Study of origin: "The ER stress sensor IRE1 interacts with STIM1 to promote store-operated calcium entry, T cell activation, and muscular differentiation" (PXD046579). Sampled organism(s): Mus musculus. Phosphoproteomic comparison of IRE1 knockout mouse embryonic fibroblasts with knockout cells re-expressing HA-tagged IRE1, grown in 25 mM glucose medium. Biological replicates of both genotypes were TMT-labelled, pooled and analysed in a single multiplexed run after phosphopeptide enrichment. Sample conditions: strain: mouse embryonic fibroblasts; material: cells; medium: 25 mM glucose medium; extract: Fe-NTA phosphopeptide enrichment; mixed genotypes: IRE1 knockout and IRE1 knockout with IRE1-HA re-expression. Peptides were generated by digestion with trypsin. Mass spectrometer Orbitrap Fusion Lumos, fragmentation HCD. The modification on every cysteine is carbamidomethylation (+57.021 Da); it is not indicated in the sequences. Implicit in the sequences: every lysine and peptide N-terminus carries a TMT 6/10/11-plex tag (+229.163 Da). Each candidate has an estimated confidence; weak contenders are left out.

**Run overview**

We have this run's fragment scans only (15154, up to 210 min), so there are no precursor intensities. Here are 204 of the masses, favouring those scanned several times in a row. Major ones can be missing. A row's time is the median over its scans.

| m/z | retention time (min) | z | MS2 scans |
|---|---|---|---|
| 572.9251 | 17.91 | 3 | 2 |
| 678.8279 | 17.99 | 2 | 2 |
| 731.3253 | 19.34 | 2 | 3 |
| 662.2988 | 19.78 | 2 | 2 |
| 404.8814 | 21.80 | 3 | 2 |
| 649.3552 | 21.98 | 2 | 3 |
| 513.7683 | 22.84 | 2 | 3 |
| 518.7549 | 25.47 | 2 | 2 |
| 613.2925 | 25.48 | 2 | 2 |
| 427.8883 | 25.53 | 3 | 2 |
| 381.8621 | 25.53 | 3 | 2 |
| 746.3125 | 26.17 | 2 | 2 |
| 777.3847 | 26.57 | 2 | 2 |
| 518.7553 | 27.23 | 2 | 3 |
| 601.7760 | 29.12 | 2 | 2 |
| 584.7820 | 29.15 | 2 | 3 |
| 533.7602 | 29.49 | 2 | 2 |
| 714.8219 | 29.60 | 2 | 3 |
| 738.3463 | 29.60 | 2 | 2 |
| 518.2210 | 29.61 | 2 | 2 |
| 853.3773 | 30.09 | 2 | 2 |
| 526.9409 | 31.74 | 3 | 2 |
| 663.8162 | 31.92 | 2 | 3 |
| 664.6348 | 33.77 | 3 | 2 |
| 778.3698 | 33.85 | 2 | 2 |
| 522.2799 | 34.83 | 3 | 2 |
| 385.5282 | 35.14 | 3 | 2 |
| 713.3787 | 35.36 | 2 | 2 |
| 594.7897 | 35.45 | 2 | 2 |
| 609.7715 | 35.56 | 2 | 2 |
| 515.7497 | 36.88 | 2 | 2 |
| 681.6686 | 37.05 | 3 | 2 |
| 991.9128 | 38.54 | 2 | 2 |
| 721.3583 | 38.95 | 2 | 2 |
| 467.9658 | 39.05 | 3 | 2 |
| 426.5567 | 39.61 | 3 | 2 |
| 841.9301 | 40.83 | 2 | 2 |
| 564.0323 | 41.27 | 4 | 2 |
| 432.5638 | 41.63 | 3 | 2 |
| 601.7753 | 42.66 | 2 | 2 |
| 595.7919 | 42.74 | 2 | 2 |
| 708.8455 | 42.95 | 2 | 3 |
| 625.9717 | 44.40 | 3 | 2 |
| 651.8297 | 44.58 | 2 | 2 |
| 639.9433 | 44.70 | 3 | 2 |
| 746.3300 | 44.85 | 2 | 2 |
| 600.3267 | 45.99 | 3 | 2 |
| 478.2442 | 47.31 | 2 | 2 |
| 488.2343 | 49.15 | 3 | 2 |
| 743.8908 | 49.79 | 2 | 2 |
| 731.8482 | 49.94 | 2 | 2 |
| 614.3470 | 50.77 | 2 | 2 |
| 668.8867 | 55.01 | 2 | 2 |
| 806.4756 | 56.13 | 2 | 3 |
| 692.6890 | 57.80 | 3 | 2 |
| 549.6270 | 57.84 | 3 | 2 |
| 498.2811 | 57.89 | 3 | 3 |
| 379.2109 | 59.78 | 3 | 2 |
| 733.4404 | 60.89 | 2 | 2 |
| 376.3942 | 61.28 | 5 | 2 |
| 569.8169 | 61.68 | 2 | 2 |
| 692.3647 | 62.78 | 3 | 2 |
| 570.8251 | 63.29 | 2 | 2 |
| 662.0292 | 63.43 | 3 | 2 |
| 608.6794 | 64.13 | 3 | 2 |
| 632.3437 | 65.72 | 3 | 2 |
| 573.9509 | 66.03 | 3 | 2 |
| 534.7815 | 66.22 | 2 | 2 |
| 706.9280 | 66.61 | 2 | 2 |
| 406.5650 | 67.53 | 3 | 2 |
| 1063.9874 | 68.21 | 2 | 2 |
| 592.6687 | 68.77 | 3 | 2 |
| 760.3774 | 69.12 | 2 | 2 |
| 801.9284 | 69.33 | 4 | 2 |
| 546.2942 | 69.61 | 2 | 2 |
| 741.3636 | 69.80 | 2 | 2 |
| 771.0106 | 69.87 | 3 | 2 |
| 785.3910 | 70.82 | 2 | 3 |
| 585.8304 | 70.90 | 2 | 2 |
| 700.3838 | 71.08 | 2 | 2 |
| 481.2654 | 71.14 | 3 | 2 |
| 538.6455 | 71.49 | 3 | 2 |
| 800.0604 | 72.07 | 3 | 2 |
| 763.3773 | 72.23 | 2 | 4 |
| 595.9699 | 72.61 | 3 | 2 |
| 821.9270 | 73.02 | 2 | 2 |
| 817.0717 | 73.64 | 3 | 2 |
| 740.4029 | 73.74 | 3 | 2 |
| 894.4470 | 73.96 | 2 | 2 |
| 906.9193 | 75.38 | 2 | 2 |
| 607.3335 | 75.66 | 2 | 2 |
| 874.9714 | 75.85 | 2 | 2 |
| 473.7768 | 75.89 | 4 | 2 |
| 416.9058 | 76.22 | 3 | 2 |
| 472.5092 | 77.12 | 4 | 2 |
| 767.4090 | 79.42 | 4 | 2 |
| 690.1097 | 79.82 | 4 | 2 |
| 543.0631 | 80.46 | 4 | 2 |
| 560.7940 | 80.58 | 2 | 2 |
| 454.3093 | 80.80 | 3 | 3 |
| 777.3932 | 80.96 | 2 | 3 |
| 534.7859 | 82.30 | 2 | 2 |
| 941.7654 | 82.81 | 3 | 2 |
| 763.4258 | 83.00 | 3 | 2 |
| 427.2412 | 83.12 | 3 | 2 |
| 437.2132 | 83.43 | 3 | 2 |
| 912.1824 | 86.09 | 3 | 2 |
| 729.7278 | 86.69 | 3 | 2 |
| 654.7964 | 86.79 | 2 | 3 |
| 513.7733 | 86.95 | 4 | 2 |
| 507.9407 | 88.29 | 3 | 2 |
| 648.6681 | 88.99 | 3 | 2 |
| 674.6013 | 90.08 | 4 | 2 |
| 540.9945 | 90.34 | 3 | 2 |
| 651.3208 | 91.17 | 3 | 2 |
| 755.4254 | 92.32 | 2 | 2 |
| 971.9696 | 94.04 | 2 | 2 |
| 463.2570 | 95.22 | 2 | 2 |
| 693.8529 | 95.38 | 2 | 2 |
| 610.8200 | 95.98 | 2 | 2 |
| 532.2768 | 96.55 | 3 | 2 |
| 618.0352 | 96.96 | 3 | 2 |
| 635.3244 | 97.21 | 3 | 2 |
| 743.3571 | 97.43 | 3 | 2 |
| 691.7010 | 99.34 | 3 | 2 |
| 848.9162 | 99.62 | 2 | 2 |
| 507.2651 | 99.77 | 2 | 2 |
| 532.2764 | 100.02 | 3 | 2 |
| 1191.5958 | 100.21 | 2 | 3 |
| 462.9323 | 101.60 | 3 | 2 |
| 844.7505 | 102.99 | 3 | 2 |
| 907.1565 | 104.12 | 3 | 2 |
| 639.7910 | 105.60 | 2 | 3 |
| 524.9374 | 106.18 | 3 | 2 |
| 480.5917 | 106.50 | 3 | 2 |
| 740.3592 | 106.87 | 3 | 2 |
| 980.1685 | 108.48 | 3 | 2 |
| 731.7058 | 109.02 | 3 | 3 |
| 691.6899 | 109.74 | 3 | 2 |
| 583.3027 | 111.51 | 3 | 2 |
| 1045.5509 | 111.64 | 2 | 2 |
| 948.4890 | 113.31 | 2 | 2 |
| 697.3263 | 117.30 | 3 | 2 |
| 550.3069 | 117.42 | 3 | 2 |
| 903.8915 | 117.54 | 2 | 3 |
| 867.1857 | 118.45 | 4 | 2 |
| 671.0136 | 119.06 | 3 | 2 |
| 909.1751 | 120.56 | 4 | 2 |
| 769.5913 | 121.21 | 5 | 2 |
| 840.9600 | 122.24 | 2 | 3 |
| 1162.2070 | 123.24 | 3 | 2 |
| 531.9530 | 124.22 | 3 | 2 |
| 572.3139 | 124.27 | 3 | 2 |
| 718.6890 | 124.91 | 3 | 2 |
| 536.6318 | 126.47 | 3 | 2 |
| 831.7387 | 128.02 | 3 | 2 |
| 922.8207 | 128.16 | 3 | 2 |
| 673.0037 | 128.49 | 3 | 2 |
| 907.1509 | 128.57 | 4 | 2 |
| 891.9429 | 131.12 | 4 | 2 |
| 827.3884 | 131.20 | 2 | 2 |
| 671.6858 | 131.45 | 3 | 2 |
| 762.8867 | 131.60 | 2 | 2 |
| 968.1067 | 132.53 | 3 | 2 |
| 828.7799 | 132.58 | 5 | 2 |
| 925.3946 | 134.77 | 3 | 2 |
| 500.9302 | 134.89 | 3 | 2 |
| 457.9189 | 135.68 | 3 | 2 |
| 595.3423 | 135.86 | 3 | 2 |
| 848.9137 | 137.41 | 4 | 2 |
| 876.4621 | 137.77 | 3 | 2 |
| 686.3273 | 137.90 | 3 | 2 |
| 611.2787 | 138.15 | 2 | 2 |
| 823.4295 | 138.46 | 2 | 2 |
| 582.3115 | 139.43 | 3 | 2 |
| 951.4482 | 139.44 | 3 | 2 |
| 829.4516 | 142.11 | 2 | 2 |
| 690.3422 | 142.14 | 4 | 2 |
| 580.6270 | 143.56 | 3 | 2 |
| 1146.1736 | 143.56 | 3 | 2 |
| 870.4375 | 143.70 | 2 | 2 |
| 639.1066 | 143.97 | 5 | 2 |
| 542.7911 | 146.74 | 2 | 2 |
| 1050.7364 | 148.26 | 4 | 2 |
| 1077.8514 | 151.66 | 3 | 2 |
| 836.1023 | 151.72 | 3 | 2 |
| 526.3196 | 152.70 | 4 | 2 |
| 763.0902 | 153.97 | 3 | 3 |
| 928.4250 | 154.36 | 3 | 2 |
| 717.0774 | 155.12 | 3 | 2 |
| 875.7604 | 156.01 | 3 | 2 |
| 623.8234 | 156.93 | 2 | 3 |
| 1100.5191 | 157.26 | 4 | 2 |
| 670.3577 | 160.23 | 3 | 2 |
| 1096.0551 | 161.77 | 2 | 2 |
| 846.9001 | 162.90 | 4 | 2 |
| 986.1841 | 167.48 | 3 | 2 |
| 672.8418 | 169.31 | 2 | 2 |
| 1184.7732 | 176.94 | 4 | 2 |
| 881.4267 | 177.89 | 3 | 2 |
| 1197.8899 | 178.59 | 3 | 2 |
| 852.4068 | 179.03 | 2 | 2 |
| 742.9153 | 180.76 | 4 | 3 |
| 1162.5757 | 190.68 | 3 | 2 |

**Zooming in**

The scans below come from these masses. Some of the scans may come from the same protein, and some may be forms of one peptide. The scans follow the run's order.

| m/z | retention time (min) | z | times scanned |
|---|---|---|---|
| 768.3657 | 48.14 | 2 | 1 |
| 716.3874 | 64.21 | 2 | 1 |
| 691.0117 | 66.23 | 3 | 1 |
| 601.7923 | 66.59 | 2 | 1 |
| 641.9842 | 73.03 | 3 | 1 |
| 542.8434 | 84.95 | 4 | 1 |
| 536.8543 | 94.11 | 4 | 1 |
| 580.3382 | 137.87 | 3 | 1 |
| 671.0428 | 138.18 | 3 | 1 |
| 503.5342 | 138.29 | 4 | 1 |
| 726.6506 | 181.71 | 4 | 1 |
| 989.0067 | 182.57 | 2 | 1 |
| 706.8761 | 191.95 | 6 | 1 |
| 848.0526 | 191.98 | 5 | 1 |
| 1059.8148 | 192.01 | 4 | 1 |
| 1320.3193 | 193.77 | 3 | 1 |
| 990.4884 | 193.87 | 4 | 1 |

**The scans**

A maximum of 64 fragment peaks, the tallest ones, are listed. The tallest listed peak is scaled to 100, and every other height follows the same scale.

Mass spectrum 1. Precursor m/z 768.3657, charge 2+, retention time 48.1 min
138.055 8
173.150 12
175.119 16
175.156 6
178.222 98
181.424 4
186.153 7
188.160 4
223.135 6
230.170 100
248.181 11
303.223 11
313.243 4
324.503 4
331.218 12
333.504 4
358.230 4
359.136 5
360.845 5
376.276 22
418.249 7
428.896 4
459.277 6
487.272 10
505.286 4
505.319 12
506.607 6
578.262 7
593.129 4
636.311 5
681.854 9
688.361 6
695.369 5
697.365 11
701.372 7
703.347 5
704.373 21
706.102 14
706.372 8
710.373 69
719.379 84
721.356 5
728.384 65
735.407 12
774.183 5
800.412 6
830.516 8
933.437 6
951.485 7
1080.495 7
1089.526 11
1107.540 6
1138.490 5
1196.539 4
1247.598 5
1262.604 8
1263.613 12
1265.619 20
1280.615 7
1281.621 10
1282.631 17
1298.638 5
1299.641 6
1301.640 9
Assigned peaks:
y1 376.276
y2 505.319
y4 735.407
y6 951.485
b1 331.218
b2 418.249
y8-H3PO4 1107.540
b3-H3PO4 487.272
b5-H3PO4 703.347
b7-H3PO4 933.437
a1 303.223
parent-H3PO4^2 719.379
cleaved tag 230.170
Ranked matches:
1. TSS[+79.9663]SETEEK, probability 65%
2. TSSS[+79.9663]ETEEK, probability 25%
The site of the modification is ambiguous.

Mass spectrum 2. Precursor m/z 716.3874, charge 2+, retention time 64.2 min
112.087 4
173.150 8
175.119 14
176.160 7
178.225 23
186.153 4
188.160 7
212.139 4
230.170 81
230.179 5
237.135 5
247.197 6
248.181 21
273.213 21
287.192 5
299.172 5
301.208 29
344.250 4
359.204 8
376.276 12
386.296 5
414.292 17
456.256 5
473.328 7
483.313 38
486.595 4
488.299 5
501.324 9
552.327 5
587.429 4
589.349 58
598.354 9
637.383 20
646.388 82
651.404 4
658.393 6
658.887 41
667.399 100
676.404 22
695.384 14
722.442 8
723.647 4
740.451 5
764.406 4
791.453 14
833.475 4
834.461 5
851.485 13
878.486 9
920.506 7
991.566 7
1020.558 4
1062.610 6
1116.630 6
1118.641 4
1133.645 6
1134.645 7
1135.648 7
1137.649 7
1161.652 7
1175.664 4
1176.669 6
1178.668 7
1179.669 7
Assigned peaks:
y1 175.119
y3 359.204
y8 851.485
b1 301.208
b2 414.292
y8-H2O 833.475
y8-NH3 834.461
y9-H3PO4 920.506
b3-H3PO4 483.313
b5-H3PO4 651.404
b6-H3PO4 722.442
b8-H3PO4^2 488.299
a1 273.213
a2 386.296
parent-H3PO4^2 667.399
Imm-R-NH3 112.087
cleaved tag 230.170
Ranked matches:
1. ALS[+79.9663]PAAPRPSR, probability 99%

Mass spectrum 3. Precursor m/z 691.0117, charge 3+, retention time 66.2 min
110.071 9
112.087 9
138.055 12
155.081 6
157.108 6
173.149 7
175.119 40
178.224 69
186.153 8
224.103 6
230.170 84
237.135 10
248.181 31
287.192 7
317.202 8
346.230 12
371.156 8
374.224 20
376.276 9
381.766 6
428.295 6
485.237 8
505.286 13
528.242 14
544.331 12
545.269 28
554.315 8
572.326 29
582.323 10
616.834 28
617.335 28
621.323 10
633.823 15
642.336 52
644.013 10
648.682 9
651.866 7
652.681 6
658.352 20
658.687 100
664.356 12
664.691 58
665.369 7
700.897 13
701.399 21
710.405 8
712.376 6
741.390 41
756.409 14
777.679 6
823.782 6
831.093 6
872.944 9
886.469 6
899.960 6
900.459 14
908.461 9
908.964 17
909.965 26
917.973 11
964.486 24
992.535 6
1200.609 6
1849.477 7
Assigned peaks:
y1 175.119
y5 545.269
y7 741.390
b1 287.192
b2 374.224
b4 572.326
b6 756.409
b8^2 505.286
b10^2 582.323
y1-H2O 157.108
y5-NH3 528.242
y10-H3PO4 964.486
b4-H2O 554.315
b8-NH3 992.535
b11-H3PO4^2 616.834
a2 346.230
a4 544.331
parent-H3PO4^3 658.352
int PGSE 371.156
Imm-R-NH3 112.087
cleaved tag 230.170
b11-H3PO4^2 isotope 617.335
Ranked matches:
1. GSPTPSPRPGS[+79.9663]PVPGSER, probability 99%

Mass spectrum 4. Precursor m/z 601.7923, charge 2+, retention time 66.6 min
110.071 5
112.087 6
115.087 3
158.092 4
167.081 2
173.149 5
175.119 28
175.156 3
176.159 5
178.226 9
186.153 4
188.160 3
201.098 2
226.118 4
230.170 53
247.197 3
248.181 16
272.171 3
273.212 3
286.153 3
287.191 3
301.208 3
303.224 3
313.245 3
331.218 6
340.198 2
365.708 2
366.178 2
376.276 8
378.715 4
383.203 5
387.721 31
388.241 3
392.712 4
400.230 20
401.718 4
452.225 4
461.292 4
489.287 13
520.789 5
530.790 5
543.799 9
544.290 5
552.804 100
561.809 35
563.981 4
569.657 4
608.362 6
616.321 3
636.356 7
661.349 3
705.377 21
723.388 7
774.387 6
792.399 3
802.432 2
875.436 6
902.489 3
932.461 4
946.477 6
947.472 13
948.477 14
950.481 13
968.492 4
Assigned peaks:
y1 175.119
y3 400.230
b1 331.218
b2 388.241
b3 489.287
b4 636.356
y1-NH3 158.092
y2-NH3 286.153
y3-NH3 383.203
y5-H3PO4 616.321
y7-H3PO4 774.387
b5-H3PO4 705.377
b6-H3PO4 802.432
a1 303.224
a3 461.292
a4 608.362
parent-H3PO4^2 552.804
Imm-R-NH3 112.087
cleaved tag 230.170
Ranked matches:
1. TGTFS[+79.9663]PQR, probability 99%

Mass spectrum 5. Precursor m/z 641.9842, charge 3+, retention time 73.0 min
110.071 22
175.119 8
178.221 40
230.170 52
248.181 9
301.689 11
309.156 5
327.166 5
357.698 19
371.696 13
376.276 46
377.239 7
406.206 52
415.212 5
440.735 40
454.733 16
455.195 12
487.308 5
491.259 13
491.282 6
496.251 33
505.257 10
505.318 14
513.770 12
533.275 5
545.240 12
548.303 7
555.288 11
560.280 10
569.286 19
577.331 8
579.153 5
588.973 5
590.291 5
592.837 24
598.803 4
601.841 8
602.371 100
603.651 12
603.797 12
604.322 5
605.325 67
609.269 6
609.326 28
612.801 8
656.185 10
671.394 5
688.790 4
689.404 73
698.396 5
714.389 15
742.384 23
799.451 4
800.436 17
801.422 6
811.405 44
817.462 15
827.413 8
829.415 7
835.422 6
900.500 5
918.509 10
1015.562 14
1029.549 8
Assigned peaks:
y1 376.276
y2 505.318
y3 602.371
y3^2 301.689
y4 689.404
y5 817.462
y6 918.509
y7 1015.562
b1 377.239
b2 491.282
b3 548.303
b4 605.325
b5 742.384
b5^2 371.696
b6^2 455.195
y2-H2O 487.308
y4-H2O 671.394
y5-H2O 799.451
y5-NH3 800.436
y6-H2O 900.500
b6-H3PO4 811.405
b6-H3PO4^2 406.206
b7-H3PO4^2 454.733
b8-H3PO4^2 505.257
b8-H2O^2 545.240
b9-H3PO4^2 569.286
b9-H2O^2 609.269
b10-H3PO4^2 612.801
a4 577.331
a5 714.389
parent-H3PO4^3 609.326
int PTQ-H2O 309.156
int PTQ 327.166
Imm-H 110.071
cleaved tag 230.170
Ranked matches:
1. FNGGHS[+79.9663]PTQSPEK, probability 99%

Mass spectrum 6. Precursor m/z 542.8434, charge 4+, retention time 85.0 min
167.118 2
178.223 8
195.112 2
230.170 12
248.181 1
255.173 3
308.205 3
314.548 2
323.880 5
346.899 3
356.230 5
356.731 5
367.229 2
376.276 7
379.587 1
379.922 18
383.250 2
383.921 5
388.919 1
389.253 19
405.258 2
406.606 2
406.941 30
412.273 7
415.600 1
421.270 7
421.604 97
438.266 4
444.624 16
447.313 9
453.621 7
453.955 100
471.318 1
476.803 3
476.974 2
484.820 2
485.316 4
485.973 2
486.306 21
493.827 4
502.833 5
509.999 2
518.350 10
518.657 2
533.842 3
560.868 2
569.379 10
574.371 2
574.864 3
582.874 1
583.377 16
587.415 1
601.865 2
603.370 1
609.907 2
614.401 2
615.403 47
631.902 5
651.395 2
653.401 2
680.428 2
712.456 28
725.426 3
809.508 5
Assigned peaks:
y1 376.276
y2 447.313
y3 518.350
y4 615.403
y4^2 308.205
y5 712.456
y5^2 356.731
y6 809.508
y6^2 405.258
b4^2 485.316
b4^3 323.880
b5^2 533.842
b5^3 356.230
b6^2 583.377
b6^3 389.253
b7^2 631.902
b7^3 421.604
b8^2 680.428
b8^3 453.955
b9^3 486.306
b10^3 518.657
b4-NH3^2 476.803
b6-H2O^2 574.371
b6-NH3^2 574.864
int PP-CO 167.118
int PP 195.112
cleaved tag 230.170
Ranked matches:
1. RPEKPVPPPPPAAK, probability 99%

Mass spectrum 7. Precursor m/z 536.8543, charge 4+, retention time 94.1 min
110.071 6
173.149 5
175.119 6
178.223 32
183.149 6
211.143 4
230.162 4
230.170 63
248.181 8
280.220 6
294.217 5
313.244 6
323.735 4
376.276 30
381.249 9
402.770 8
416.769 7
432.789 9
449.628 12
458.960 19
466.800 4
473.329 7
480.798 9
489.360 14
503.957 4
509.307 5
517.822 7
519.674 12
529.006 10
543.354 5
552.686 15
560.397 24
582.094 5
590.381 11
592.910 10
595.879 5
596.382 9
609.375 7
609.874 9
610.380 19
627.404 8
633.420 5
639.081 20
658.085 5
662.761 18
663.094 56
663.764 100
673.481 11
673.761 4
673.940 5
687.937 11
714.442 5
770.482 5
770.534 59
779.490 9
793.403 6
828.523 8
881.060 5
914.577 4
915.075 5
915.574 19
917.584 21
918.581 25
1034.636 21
Assigned peaks:
y1 376.276
y2 489.360
y3 560.397
y4 673.481
y5 770.534
y7^2 592.910
y11^2 779.490
b1^2 294.217
b3^2 381.249
b4^2 416.769
b5^2 480.798
b6^2 509.307
b7^2 687.937
b7^3 458.960
b9^3 529.006
b10^2 828.523
b10^3 552.686
b11^3 590.381
y11-H2O^2 770.482
cleaved tag 230.170
Ranked matches:
1. KSSAQGKPLALK, probability 99%

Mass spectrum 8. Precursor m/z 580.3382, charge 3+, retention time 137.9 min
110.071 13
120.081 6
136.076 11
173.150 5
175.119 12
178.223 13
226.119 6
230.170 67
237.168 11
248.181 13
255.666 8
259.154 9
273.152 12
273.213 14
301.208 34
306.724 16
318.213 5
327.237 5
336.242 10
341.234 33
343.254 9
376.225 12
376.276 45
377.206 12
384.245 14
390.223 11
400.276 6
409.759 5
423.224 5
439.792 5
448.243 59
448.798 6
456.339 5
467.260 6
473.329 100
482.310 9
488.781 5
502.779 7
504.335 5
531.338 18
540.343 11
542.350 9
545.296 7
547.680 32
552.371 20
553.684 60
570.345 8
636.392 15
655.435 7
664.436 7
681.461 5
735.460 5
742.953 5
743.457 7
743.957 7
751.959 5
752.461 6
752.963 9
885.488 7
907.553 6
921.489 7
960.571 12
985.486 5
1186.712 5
Assigned peaks:
y1 376.276
y2 473.329
y2^2 237.168
y3 636.392
y4 735.460
y7 960.571
b1 343.254
b2 456.339
b3^2 306.724
b4^2 390.223
b6^2 467.260
b7^2 502.779
b4-H3PO4 681.461
b4-H3PO4^2 341.234
parent-H3PO4^3 547.680
int PGA 226.119
Imm-Y 136.076
cleaved tag 230.170
Ranked matches:
1. LLRS[+79.9663]PGAVYPK, probability 99%

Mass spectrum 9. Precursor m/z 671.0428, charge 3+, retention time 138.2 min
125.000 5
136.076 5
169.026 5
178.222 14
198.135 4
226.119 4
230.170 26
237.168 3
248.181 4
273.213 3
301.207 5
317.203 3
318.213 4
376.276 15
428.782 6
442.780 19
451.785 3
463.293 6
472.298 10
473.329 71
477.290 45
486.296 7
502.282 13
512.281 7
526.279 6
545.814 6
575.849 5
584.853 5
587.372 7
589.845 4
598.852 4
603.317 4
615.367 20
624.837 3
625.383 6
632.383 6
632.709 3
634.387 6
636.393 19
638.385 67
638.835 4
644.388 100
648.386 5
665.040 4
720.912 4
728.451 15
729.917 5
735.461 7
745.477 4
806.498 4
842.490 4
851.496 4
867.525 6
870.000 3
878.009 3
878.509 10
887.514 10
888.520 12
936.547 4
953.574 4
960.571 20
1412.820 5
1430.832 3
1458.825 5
Against scan 8, this peptide measures about 272.11 Da heavier. The peaks in common include scan 8's y1, y2, y2^2, y3, y4 and y7. Moved by the same mass, divided by the ion's charge: that scan's b1 to 615.367 (b4 here), b2 to 728.451 (b5 here), b3^2 to 442.780 (b6^2 here), b4^2 to 526.279 (b7^2 here), b6^2 to 603.317 (b9^2 here).
Assigned peaks:
y1 376.276
y2 473.329
y2^2 237.168
y3 636.393
y4 735.461
y5 806.498
y7 960.571
b1 301.207
b3 502.282
b4 615.367
b5 728.451
b6^2 442.780
b7^2 526.279
b9^2 603.317
b10^2 638.835
b6-NH3 867.525
b7-H3PO4 953.574
b7-H3PO4^2 477.290
b10-H3PO4^2 589.845
b12-H3PO4^2 720.912
a1 273.213
a4 587.372
parent-H3PO4^3 638.385
parent-H2O^3 665.040
int PGA 226.119
Imm-Y 136.076
cleaved tag 230.170
Ranked matches:
1. ASNLLRS[+79.9663]PGAVYPK, probability 99%

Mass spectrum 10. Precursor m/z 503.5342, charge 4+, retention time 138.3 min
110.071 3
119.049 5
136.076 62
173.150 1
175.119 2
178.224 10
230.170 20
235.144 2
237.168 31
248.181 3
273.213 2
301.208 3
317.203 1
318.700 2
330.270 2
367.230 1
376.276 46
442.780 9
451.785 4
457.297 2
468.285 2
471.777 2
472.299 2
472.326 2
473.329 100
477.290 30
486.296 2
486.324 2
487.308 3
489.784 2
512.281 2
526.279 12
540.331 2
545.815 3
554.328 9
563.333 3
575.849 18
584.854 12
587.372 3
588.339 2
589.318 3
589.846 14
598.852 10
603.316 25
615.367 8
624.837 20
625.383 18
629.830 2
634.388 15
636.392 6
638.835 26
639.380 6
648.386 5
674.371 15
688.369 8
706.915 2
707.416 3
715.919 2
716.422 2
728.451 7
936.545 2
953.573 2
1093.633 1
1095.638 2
The same neutral mass as scan 9, at another charge and at about the same time. The peaks in common include that scan's b6^2, b7^2, b9^2, b10^2, y1, y2, y2^2 and y3.
Assigned peaks:
y1 376.276
y2 473.329
y2^2 237.168
y3 636.392
y3^2 318.700
b1 301.208
b4 615.367
b5 728.451
b6^2 442.780
b7^2 526.279
b9^2 603.316
b10^2 638.835
b11^2 688.369
b7-H3PO4 953.573
b7-H3PO4^2 477.290
b9-H3PO4^2 554.328
b10-H3PO4^2 589.846
b10-H2O^2 629.830
b11-H3PO4^2 639.380
a1 273.213
a4 587.372
Imm-Y 136.076
cleaved tag 230.170
Ranked matches:
1. ASNLLRS[+79.9663]PGAVYPK, probability 99%

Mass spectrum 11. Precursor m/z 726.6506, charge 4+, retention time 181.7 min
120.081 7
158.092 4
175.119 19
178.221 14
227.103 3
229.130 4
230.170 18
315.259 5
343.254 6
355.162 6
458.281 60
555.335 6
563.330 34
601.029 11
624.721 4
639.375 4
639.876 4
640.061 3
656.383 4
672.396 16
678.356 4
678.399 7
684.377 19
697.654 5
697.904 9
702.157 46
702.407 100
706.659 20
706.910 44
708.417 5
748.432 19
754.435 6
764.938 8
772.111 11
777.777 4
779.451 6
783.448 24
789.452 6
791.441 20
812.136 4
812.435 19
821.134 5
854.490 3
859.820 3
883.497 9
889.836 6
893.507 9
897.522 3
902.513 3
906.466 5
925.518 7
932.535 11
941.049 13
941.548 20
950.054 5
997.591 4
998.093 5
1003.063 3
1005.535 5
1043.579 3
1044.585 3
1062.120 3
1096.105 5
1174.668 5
Assigned peaks:
y1 175.119
y5 563.330
y6 678.356
y7 791.441
y8 906.466
y9 1005.535
b1 343.254
b2 458.281
b3 555.335
b4 684.377
b5 812.435
b6 925.518
b9^2 639.375
y1-NH3 158.092
y2-NH3 229.130
y12-H3PO4^2 764.938
y15-H3PO4^2 941.049
y16-H3PO4^2 997.591
y19-H3PO4^2 1174.668
a1 315.259
a4 656.383
a6 897.522
parent-H3PO4^4 702.157
int PE 227.103
int PEQ 355.162
Imm-F 120.081
cleaved tag 230.170
b9^2 isotope 639.876
parent-H3PO4^4 isotope 702.407
y15-H3PO4^2 isotope 941.548
y16-H3PO4^2 isotope 998.093
Ranked matches:
1. LDPEQLPVRPKS[+79.9663]VDLDAFVAR, probability 99%

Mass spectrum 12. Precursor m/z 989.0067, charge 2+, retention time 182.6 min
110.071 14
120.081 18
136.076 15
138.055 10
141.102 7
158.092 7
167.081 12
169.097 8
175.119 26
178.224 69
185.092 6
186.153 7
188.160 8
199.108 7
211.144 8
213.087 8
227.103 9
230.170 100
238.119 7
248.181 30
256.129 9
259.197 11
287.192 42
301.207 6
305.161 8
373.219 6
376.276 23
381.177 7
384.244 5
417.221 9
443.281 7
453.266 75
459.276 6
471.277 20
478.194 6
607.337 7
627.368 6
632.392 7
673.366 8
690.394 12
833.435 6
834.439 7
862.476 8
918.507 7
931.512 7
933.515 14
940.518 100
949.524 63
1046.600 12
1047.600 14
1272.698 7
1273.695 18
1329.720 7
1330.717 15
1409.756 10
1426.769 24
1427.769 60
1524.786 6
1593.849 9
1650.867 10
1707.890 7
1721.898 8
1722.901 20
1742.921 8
Assigned peaks:
y1 175.119
y6 690.394
y8 862.476
y9 933.515
y10 1046.600
y12 1272.698
y13 1329.720
y14 1426.769
b1 287.192
b2 384.244
y1-NH3 158.092
y2-NH3 305.161
y6-NH3 673.366
b3-H3PO4 453.266
b5-H3PO4 607.337
b7-H3PO4 833.435
a1 259.197
int PAS-H2O 238.119
int PAS 256.129
int PGPE 381.177
Imm-F 120.081
cleaved tag 230.170
y10 isotope 1047.600
Ranked matches:
1. GPS[+79.9663]PGPELAATPASIFR, probability 99%

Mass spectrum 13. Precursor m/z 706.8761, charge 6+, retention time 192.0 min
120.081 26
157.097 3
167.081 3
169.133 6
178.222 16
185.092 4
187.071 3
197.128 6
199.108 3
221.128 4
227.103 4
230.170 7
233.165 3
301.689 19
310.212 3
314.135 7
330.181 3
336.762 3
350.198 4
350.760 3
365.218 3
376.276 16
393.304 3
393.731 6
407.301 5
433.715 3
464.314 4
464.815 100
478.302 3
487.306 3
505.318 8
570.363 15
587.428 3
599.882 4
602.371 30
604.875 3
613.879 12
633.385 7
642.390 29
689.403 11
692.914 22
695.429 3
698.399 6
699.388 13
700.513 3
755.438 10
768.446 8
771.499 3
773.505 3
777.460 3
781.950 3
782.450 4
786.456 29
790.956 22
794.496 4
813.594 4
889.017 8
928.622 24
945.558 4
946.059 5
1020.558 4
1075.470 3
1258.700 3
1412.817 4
Assigned peaks:
y1 376.276
y2 505.318
y3 602.371
y3^2 301.689
y4 689.403
y5 786.456
y5^2 393.731
y7 1020.558
b1 587.428
b2 700.513
b2^2 350.760
b3 813.594
b3^2 407.301
b4 928.622
b4^2 464.815
b6^2 570.363
b7^2 613.879
b8^2 642.390
b9 1412.817
b10^2 755.438
b11^2 790.956
b13^2 889.017
b14^2 945.558
y2-H2O 487.306
y5-H2O 768.446
b7-H2O^2 604.875
b8-H2O^2 633.385
b9-NH3^2 698.399
b11-H2O^2 781.950
b11-NH3^2 782.450
int PS-CO 157.097
int PS-H2O 167.081
int PV-CO 169.133
int PS 185.092
int GE 187.071
int PV 197.128
int PT 199.108
int EP 227.103
int PVL 310.212
int PTD 314.135
int PAPV 365.218
int PAPVL 478.302
Imm-F 120.081
cleaved tag 230.170
b14^2 isotope 946.059
Ranked matches:
1. KILDPNSGEPAPVLSS[+79.9663]PTPTDLSTFLSFPSPEK, probability 45%
2. KILDPNSGEPAPVLSSPT[+79.9663]PTDLSTFLSFPSPEK, probability 20%
3. KILDPNSGEPAPVLSSPTPTDLS[+79.9663]TFLSFPSPEK, probability 10%
4. KILDPNSGEPAPVLS[+79.9663]SPTPTDLSTFLSFPSPEK, probability 10%
The site of the modification is ambiguous.

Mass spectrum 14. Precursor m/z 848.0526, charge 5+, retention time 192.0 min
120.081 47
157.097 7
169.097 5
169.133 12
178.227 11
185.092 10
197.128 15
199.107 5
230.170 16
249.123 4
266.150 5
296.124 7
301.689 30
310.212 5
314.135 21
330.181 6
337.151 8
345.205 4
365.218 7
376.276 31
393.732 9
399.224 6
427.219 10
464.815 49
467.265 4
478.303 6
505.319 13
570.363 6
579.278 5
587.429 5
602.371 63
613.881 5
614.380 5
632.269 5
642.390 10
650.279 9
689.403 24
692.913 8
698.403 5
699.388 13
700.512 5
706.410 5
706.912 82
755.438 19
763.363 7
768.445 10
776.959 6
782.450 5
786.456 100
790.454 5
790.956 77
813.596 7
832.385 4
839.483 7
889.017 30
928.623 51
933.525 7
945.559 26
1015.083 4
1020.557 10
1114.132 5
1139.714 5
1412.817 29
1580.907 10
Assigned peaks:
y1 376.276
y2 505.319
y3 602.371
y3^2 301.689
y4 689.403
y4^2 345.205
y5 786.456
y5^2 393.732
y6 933.525
y6^2 467.265
y7 1020.557
b1 587.429
b2 700.512
b3 813.596
b4 928.623
b4^2 464.815
b6 1139.714
b6^2 570.363
b7^2 613.881
b8^2 642.390
b9 1412.817
b9^2 706.912
b10^2 755.438
b11 1580.907
b11^2 790.956
b12^2 839.483
b13^2 889.017
b14^2 945.559
y5-H2O 768.445
b9-NH3^2 698.403
b11-NH3^2 782.450
int PS-CO 157.097
int PA 169.097
int PV-CO 169.133
int PS 185.092
int PV 197.128
int PT 199.107
int TF 249.123
int PAP 266.150
int PTD-H2O 296.124
int PVL 310.212
int PTD 314.135
int PAPV 365.218
int PTDL 427.219
int PAPVL 478.303
Imm-F 120.081
cleaved tag 230.170
b7^2 isotope 614.380
Ranked matches:
1. KILDPNSGEPAPVLSS[+79.9663]PTPTDLSTFLSFPSPEK, probability 45%
2. KILDPNSGEPAPVLSSPT[+79.9663]PTDLSTFLSFPSPEK, probability 25%
3. KILDPNSGEPAPVLSSPTPTDLS[+79.9663]TFLSFPSPEK, probability 10%
4. KILDPNSGEPAPVLS[+79.9663]SPTPTDLSTFLSFPSPEK, probability 5%
The site of the modification is ambiguous.

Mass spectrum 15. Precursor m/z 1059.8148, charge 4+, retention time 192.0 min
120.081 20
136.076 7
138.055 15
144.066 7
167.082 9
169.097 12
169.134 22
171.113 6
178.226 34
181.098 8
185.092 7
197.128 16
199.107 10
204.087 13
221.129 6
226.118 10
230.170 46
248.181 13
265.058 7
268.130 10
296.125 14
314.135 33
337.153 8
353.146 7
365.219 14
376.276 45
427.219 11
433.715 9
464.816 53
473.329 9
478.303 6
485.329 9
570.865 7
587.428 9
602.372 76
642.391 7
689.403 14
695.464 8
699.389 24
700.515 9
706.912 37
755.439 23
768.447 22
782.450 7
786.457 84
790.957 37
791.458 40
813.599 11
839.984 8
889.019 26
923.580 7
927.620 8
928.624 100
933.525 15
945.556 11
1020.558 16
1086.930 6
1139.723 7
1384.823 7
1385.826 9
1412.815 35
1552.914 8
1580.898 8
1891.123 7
Assigned peaks:
y1 376.276
y3 602.372
y4 689.403
y5 786.457
y6 933.525
y7 1020.558
b1 587.428
b2 700.515
b3 813.599
b4 928.624
b4^2 464.816
b6 1139.723
b8^2 642.391
b9 1412.815
b9^2 706.912
b10^2 755.439
b11 1580.898
b11^2 790.957
b13^2 889.019
b14^2 945.556
y5-H2O 768.447
b11-NH3^2 782.450
a9 1384.823
a11 1552.914
int PS-H2O 167.082
int PA 169.097
int PV-CO 169.134
int PT-CO 171.113
int PT-H2O 181.098
int PS 185.092
int PV 197.128
int PT 199.107
int S[+79.9663]P 265.058
int PTD-H2O 296.125
int PTD 314.135
int PAPV 365.219
int PTDL 427.219
int PAPVL 478.303
Imm-F 120.081
cleaved tag 230.170
b11^2 isotope 791.458
a9 isotope 1385.826
Ranked matches:
1. KILDPNSGEPAPVLSS[+79.9663]PTPTDLSTFLSFPSPEK, probability 50%
2. KILDPNSGEPAPVLSSPT[+79.9663]PTDLSTFLSFPSPEK, probability 20%
3. KILDPNSGEPAPVLSSPTPTDLS[+79.9663]TFLSFPSPEK, probability 10%
4. KILDPNSGEPAPVLS[+79.9663]SPTPTDLSTFLSFPSPEK, probability 5%
The site of the modification is ambiguous.

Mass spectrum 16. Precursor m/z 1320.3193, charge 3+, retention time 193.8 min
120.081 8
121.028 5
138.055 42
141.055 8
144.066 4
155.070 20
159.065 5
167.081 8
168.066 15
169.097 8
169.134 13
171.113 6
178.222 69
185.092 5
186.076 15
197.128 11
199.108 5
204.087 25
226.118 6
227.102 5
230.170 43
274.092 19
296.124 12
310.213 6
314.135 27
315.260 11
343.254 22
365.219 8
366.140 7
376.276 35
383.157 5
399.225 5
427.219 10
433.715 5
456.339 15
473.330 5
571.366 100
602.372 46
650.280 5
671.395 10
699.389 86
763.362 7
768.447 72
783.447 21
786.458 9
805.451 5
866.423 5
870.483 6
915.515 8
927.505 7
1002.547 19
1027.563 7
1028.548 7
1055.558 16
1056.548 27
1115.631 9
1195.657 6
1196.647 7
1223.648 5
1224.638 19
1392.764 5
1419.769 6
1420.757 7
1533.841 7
Assigned peaks:
y1 376.276
y3 602.372
y5 866.423
y5^2 433.715
b1 343.254
b2 456.339
b3 571.366
b8 1055.558
b10 1223.648
b12 1419.769
y4-H3PO4 671.395
y5-H3PO4 768.447
y6-H3PO4 915.515
y7-H3PO4 1002.547
y8-H3PO4 1115.631
a1 315.260
a8 1027.563
a10 1195.657
int PTD-H2O 296.124
int PVL 310.213
int PTD 314.135
int PAPV 365.219
int PTDL 427.219
Imm-F 120.081
cleaved tag 230.170
Ranked matches:
1. ILDPNSGEPAPVLSS[+79.9663]PTPTDLSTFLSFPS[+79.9663]PEK, probability 35%
2. ILDPNSGEPAPVLSSPT[+79.9663]PTDLSTFLSFPS[+79.9663]PEK, probability 15%
3. ILDPNSGEPAPVLSSPTPTDLS[+79.9663]TFLSFPS[+79.9663]PEK, probability 15%
4. ILDPNSGEPAPVLSSPTPTDLST[+79.9663]FLSFPS[+79.9663]PEK, probability 10%
The site of the modification is ambiguous.

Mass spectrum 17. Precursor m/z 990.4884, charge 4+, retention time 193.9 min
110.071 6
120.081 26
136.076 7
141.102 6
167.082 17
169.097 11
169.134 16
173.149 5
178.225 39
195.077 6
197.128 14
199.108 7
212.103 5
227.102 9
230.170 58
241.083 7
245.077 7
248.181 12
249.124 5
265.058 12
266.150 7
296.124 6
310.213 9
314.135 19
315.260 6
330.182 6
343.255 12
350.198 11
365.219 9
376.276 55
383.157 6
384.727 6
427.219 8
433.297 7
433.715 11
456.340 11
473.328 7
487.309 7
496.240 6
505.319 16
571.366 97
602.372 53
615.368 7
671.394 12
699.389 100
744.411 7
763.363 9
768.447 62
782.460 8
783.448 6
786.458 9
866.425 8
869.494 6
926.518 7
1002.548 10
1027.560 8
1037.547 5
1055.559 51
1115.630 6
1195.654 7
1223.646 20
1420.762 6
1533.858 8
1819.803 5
Assigned peaks:
y1 376.276
y2 505.319
y3 602.372
y5 866.425
y5^2 433.715
b1 343.255
b2 456.340
b3 571.366
b5 782.460
b6 869.494
b7 926.518
b8 1055.559
b10 1223.646
y2-H2O 487.309
y4-H3PO4 671.394
y5-H3PO4 768.447
y5-H3PO4^2 384.727
y7-H3PO4 1002.548
y8-H3PO4 1115.630
b8-H2O 1037.547
a1 315.260
a8 1027.560
a10 1195.654
int PA-CO 141.102
int PA 169.097
int PV-CO 169.134
int PV 197.128
int PT 199.108
int PN 212.103
int EP 227.102
int TF 249.124
int S[+79.9663]P 265.058
int PAP 266.150
int PTD-H2O 296.124
int PVL 310.213
int PTD 314.135
int PAPV 365.219
int PTDL 427.219
Imm-F 120.081
cleaved tag 230.170
Ranked matches:
1. ILDPNSGEPAPVLSS[+79.9663]PTPTDLSTFLSFPS[+79.9663]PEK, probability 35%
2. ILDPNSGEPAPVLSSPT[+79.9663]PTDLSTFLSFPS[+79.9663]PEK, probability 20%
3. ILDPNSGEPAPVLSSPTPTDLS[+79.9663]TFLSFPS[+79.9663]PEK, probability 10%
4. ILDPNSGEPAPVLS[+79.9663]SPTPTDLSTFLSFPS[+79.9663]PEK, probability 10%
The site of the modification is ambiguous.

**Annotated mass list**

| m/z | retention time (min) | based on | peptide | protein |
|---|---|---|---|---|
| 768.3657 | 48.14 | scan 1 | TSS[+79.9663]SETEEK (site uncertain) | Cd2ap |
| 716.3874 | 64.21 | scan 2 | ALS[+79.9663]PAAPRPSR | Gas2l1 |
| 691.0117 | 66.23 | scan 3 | GSPTPSPRPGS[+79.9663]PVPGSER | Gas2l1 |
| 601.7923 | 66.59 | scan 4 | TGTFS[+79.9663]PQR | Gas2l1 |
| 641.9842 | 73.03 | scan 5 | FNGGHS[+79.9663]PTQSPEK | Cd2ap |
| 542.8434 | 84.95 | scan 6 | RPEKPVPPPPPAAK | Cd2ap |
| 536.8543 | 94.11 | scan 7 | KSSAQGKPLALK | Rangap1 |
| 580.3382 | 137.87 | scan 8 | LLRS[+79.9663]PGAVYPK | Cd2ap |
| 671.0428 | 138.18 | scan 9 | ASNLLRS[+79.9663]PGAVYPK | Cd2ap |
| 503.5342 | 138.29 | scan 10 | ASNLLRS[+79.9663]PGAVYPK | Cd2ap |
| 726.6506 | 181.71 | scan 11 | LDPEQLPVRPKS[+79.9663]VDLDAFVAR | Cd2ap |
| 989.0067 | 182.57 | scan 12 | GPS[+79.9663]PGPELAATPASIFR | Gas2l1 |
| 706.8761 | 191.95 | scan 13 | KILDPNSGEPAPVLSS[+79.9663]PTPTDLSTFLSFPSPEK (site uncertain) | Rangap1 |
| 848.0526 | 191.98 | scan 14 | KILDPNSGEPAPVLSS[+79.9663]PTPTDLSTFLSFPSPEK (site uncertain) | Rangap1 |
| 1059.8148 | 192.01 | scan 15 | KILDPNSGEPAPVLSS[+79.9663]PTPTDLSTFLSFPSPEK (site uncertain) | Rangap1 |
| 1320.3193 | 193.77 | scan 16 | ILDPNSGEPAPVLSS[+79.9663]PTPTDLSTFLSFPS[+79.9663]PEK (only a guess) | Rangap1, if the peptide is right |
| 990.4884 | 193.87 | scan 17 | ILDPNSGEPAPVLSS[+79.9663]PTPTDLSTFLSFPS[+79.9663]PEK (only a guess) | Rangap1, if the peptide is right |

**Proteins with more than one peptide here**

- Scans 1, 5, 6, 8, 9, 10 and 11: 6 peptides of CD2-associated protein (Cd2ap, Q9JLQ0). These scans cover residues 231-239, 398-425, 447-467 and 505-517 of its 637 residues.
- Scans 2, 3, 4 and 12: 4 peptides of GAS2-like protein 1 (Gas2l1, Q8JZP9). These scans cover residues 288-313 and 480-507 of its 678 residues.
- Scans 7, 13, 14 and 15: 2 peptides of Ran GTPase-activating protein 1 (Rangap1, P46061). These scans cover residues 172-183 and 415-447 of its 589 residues. Scans 16 and 17 may belong here too.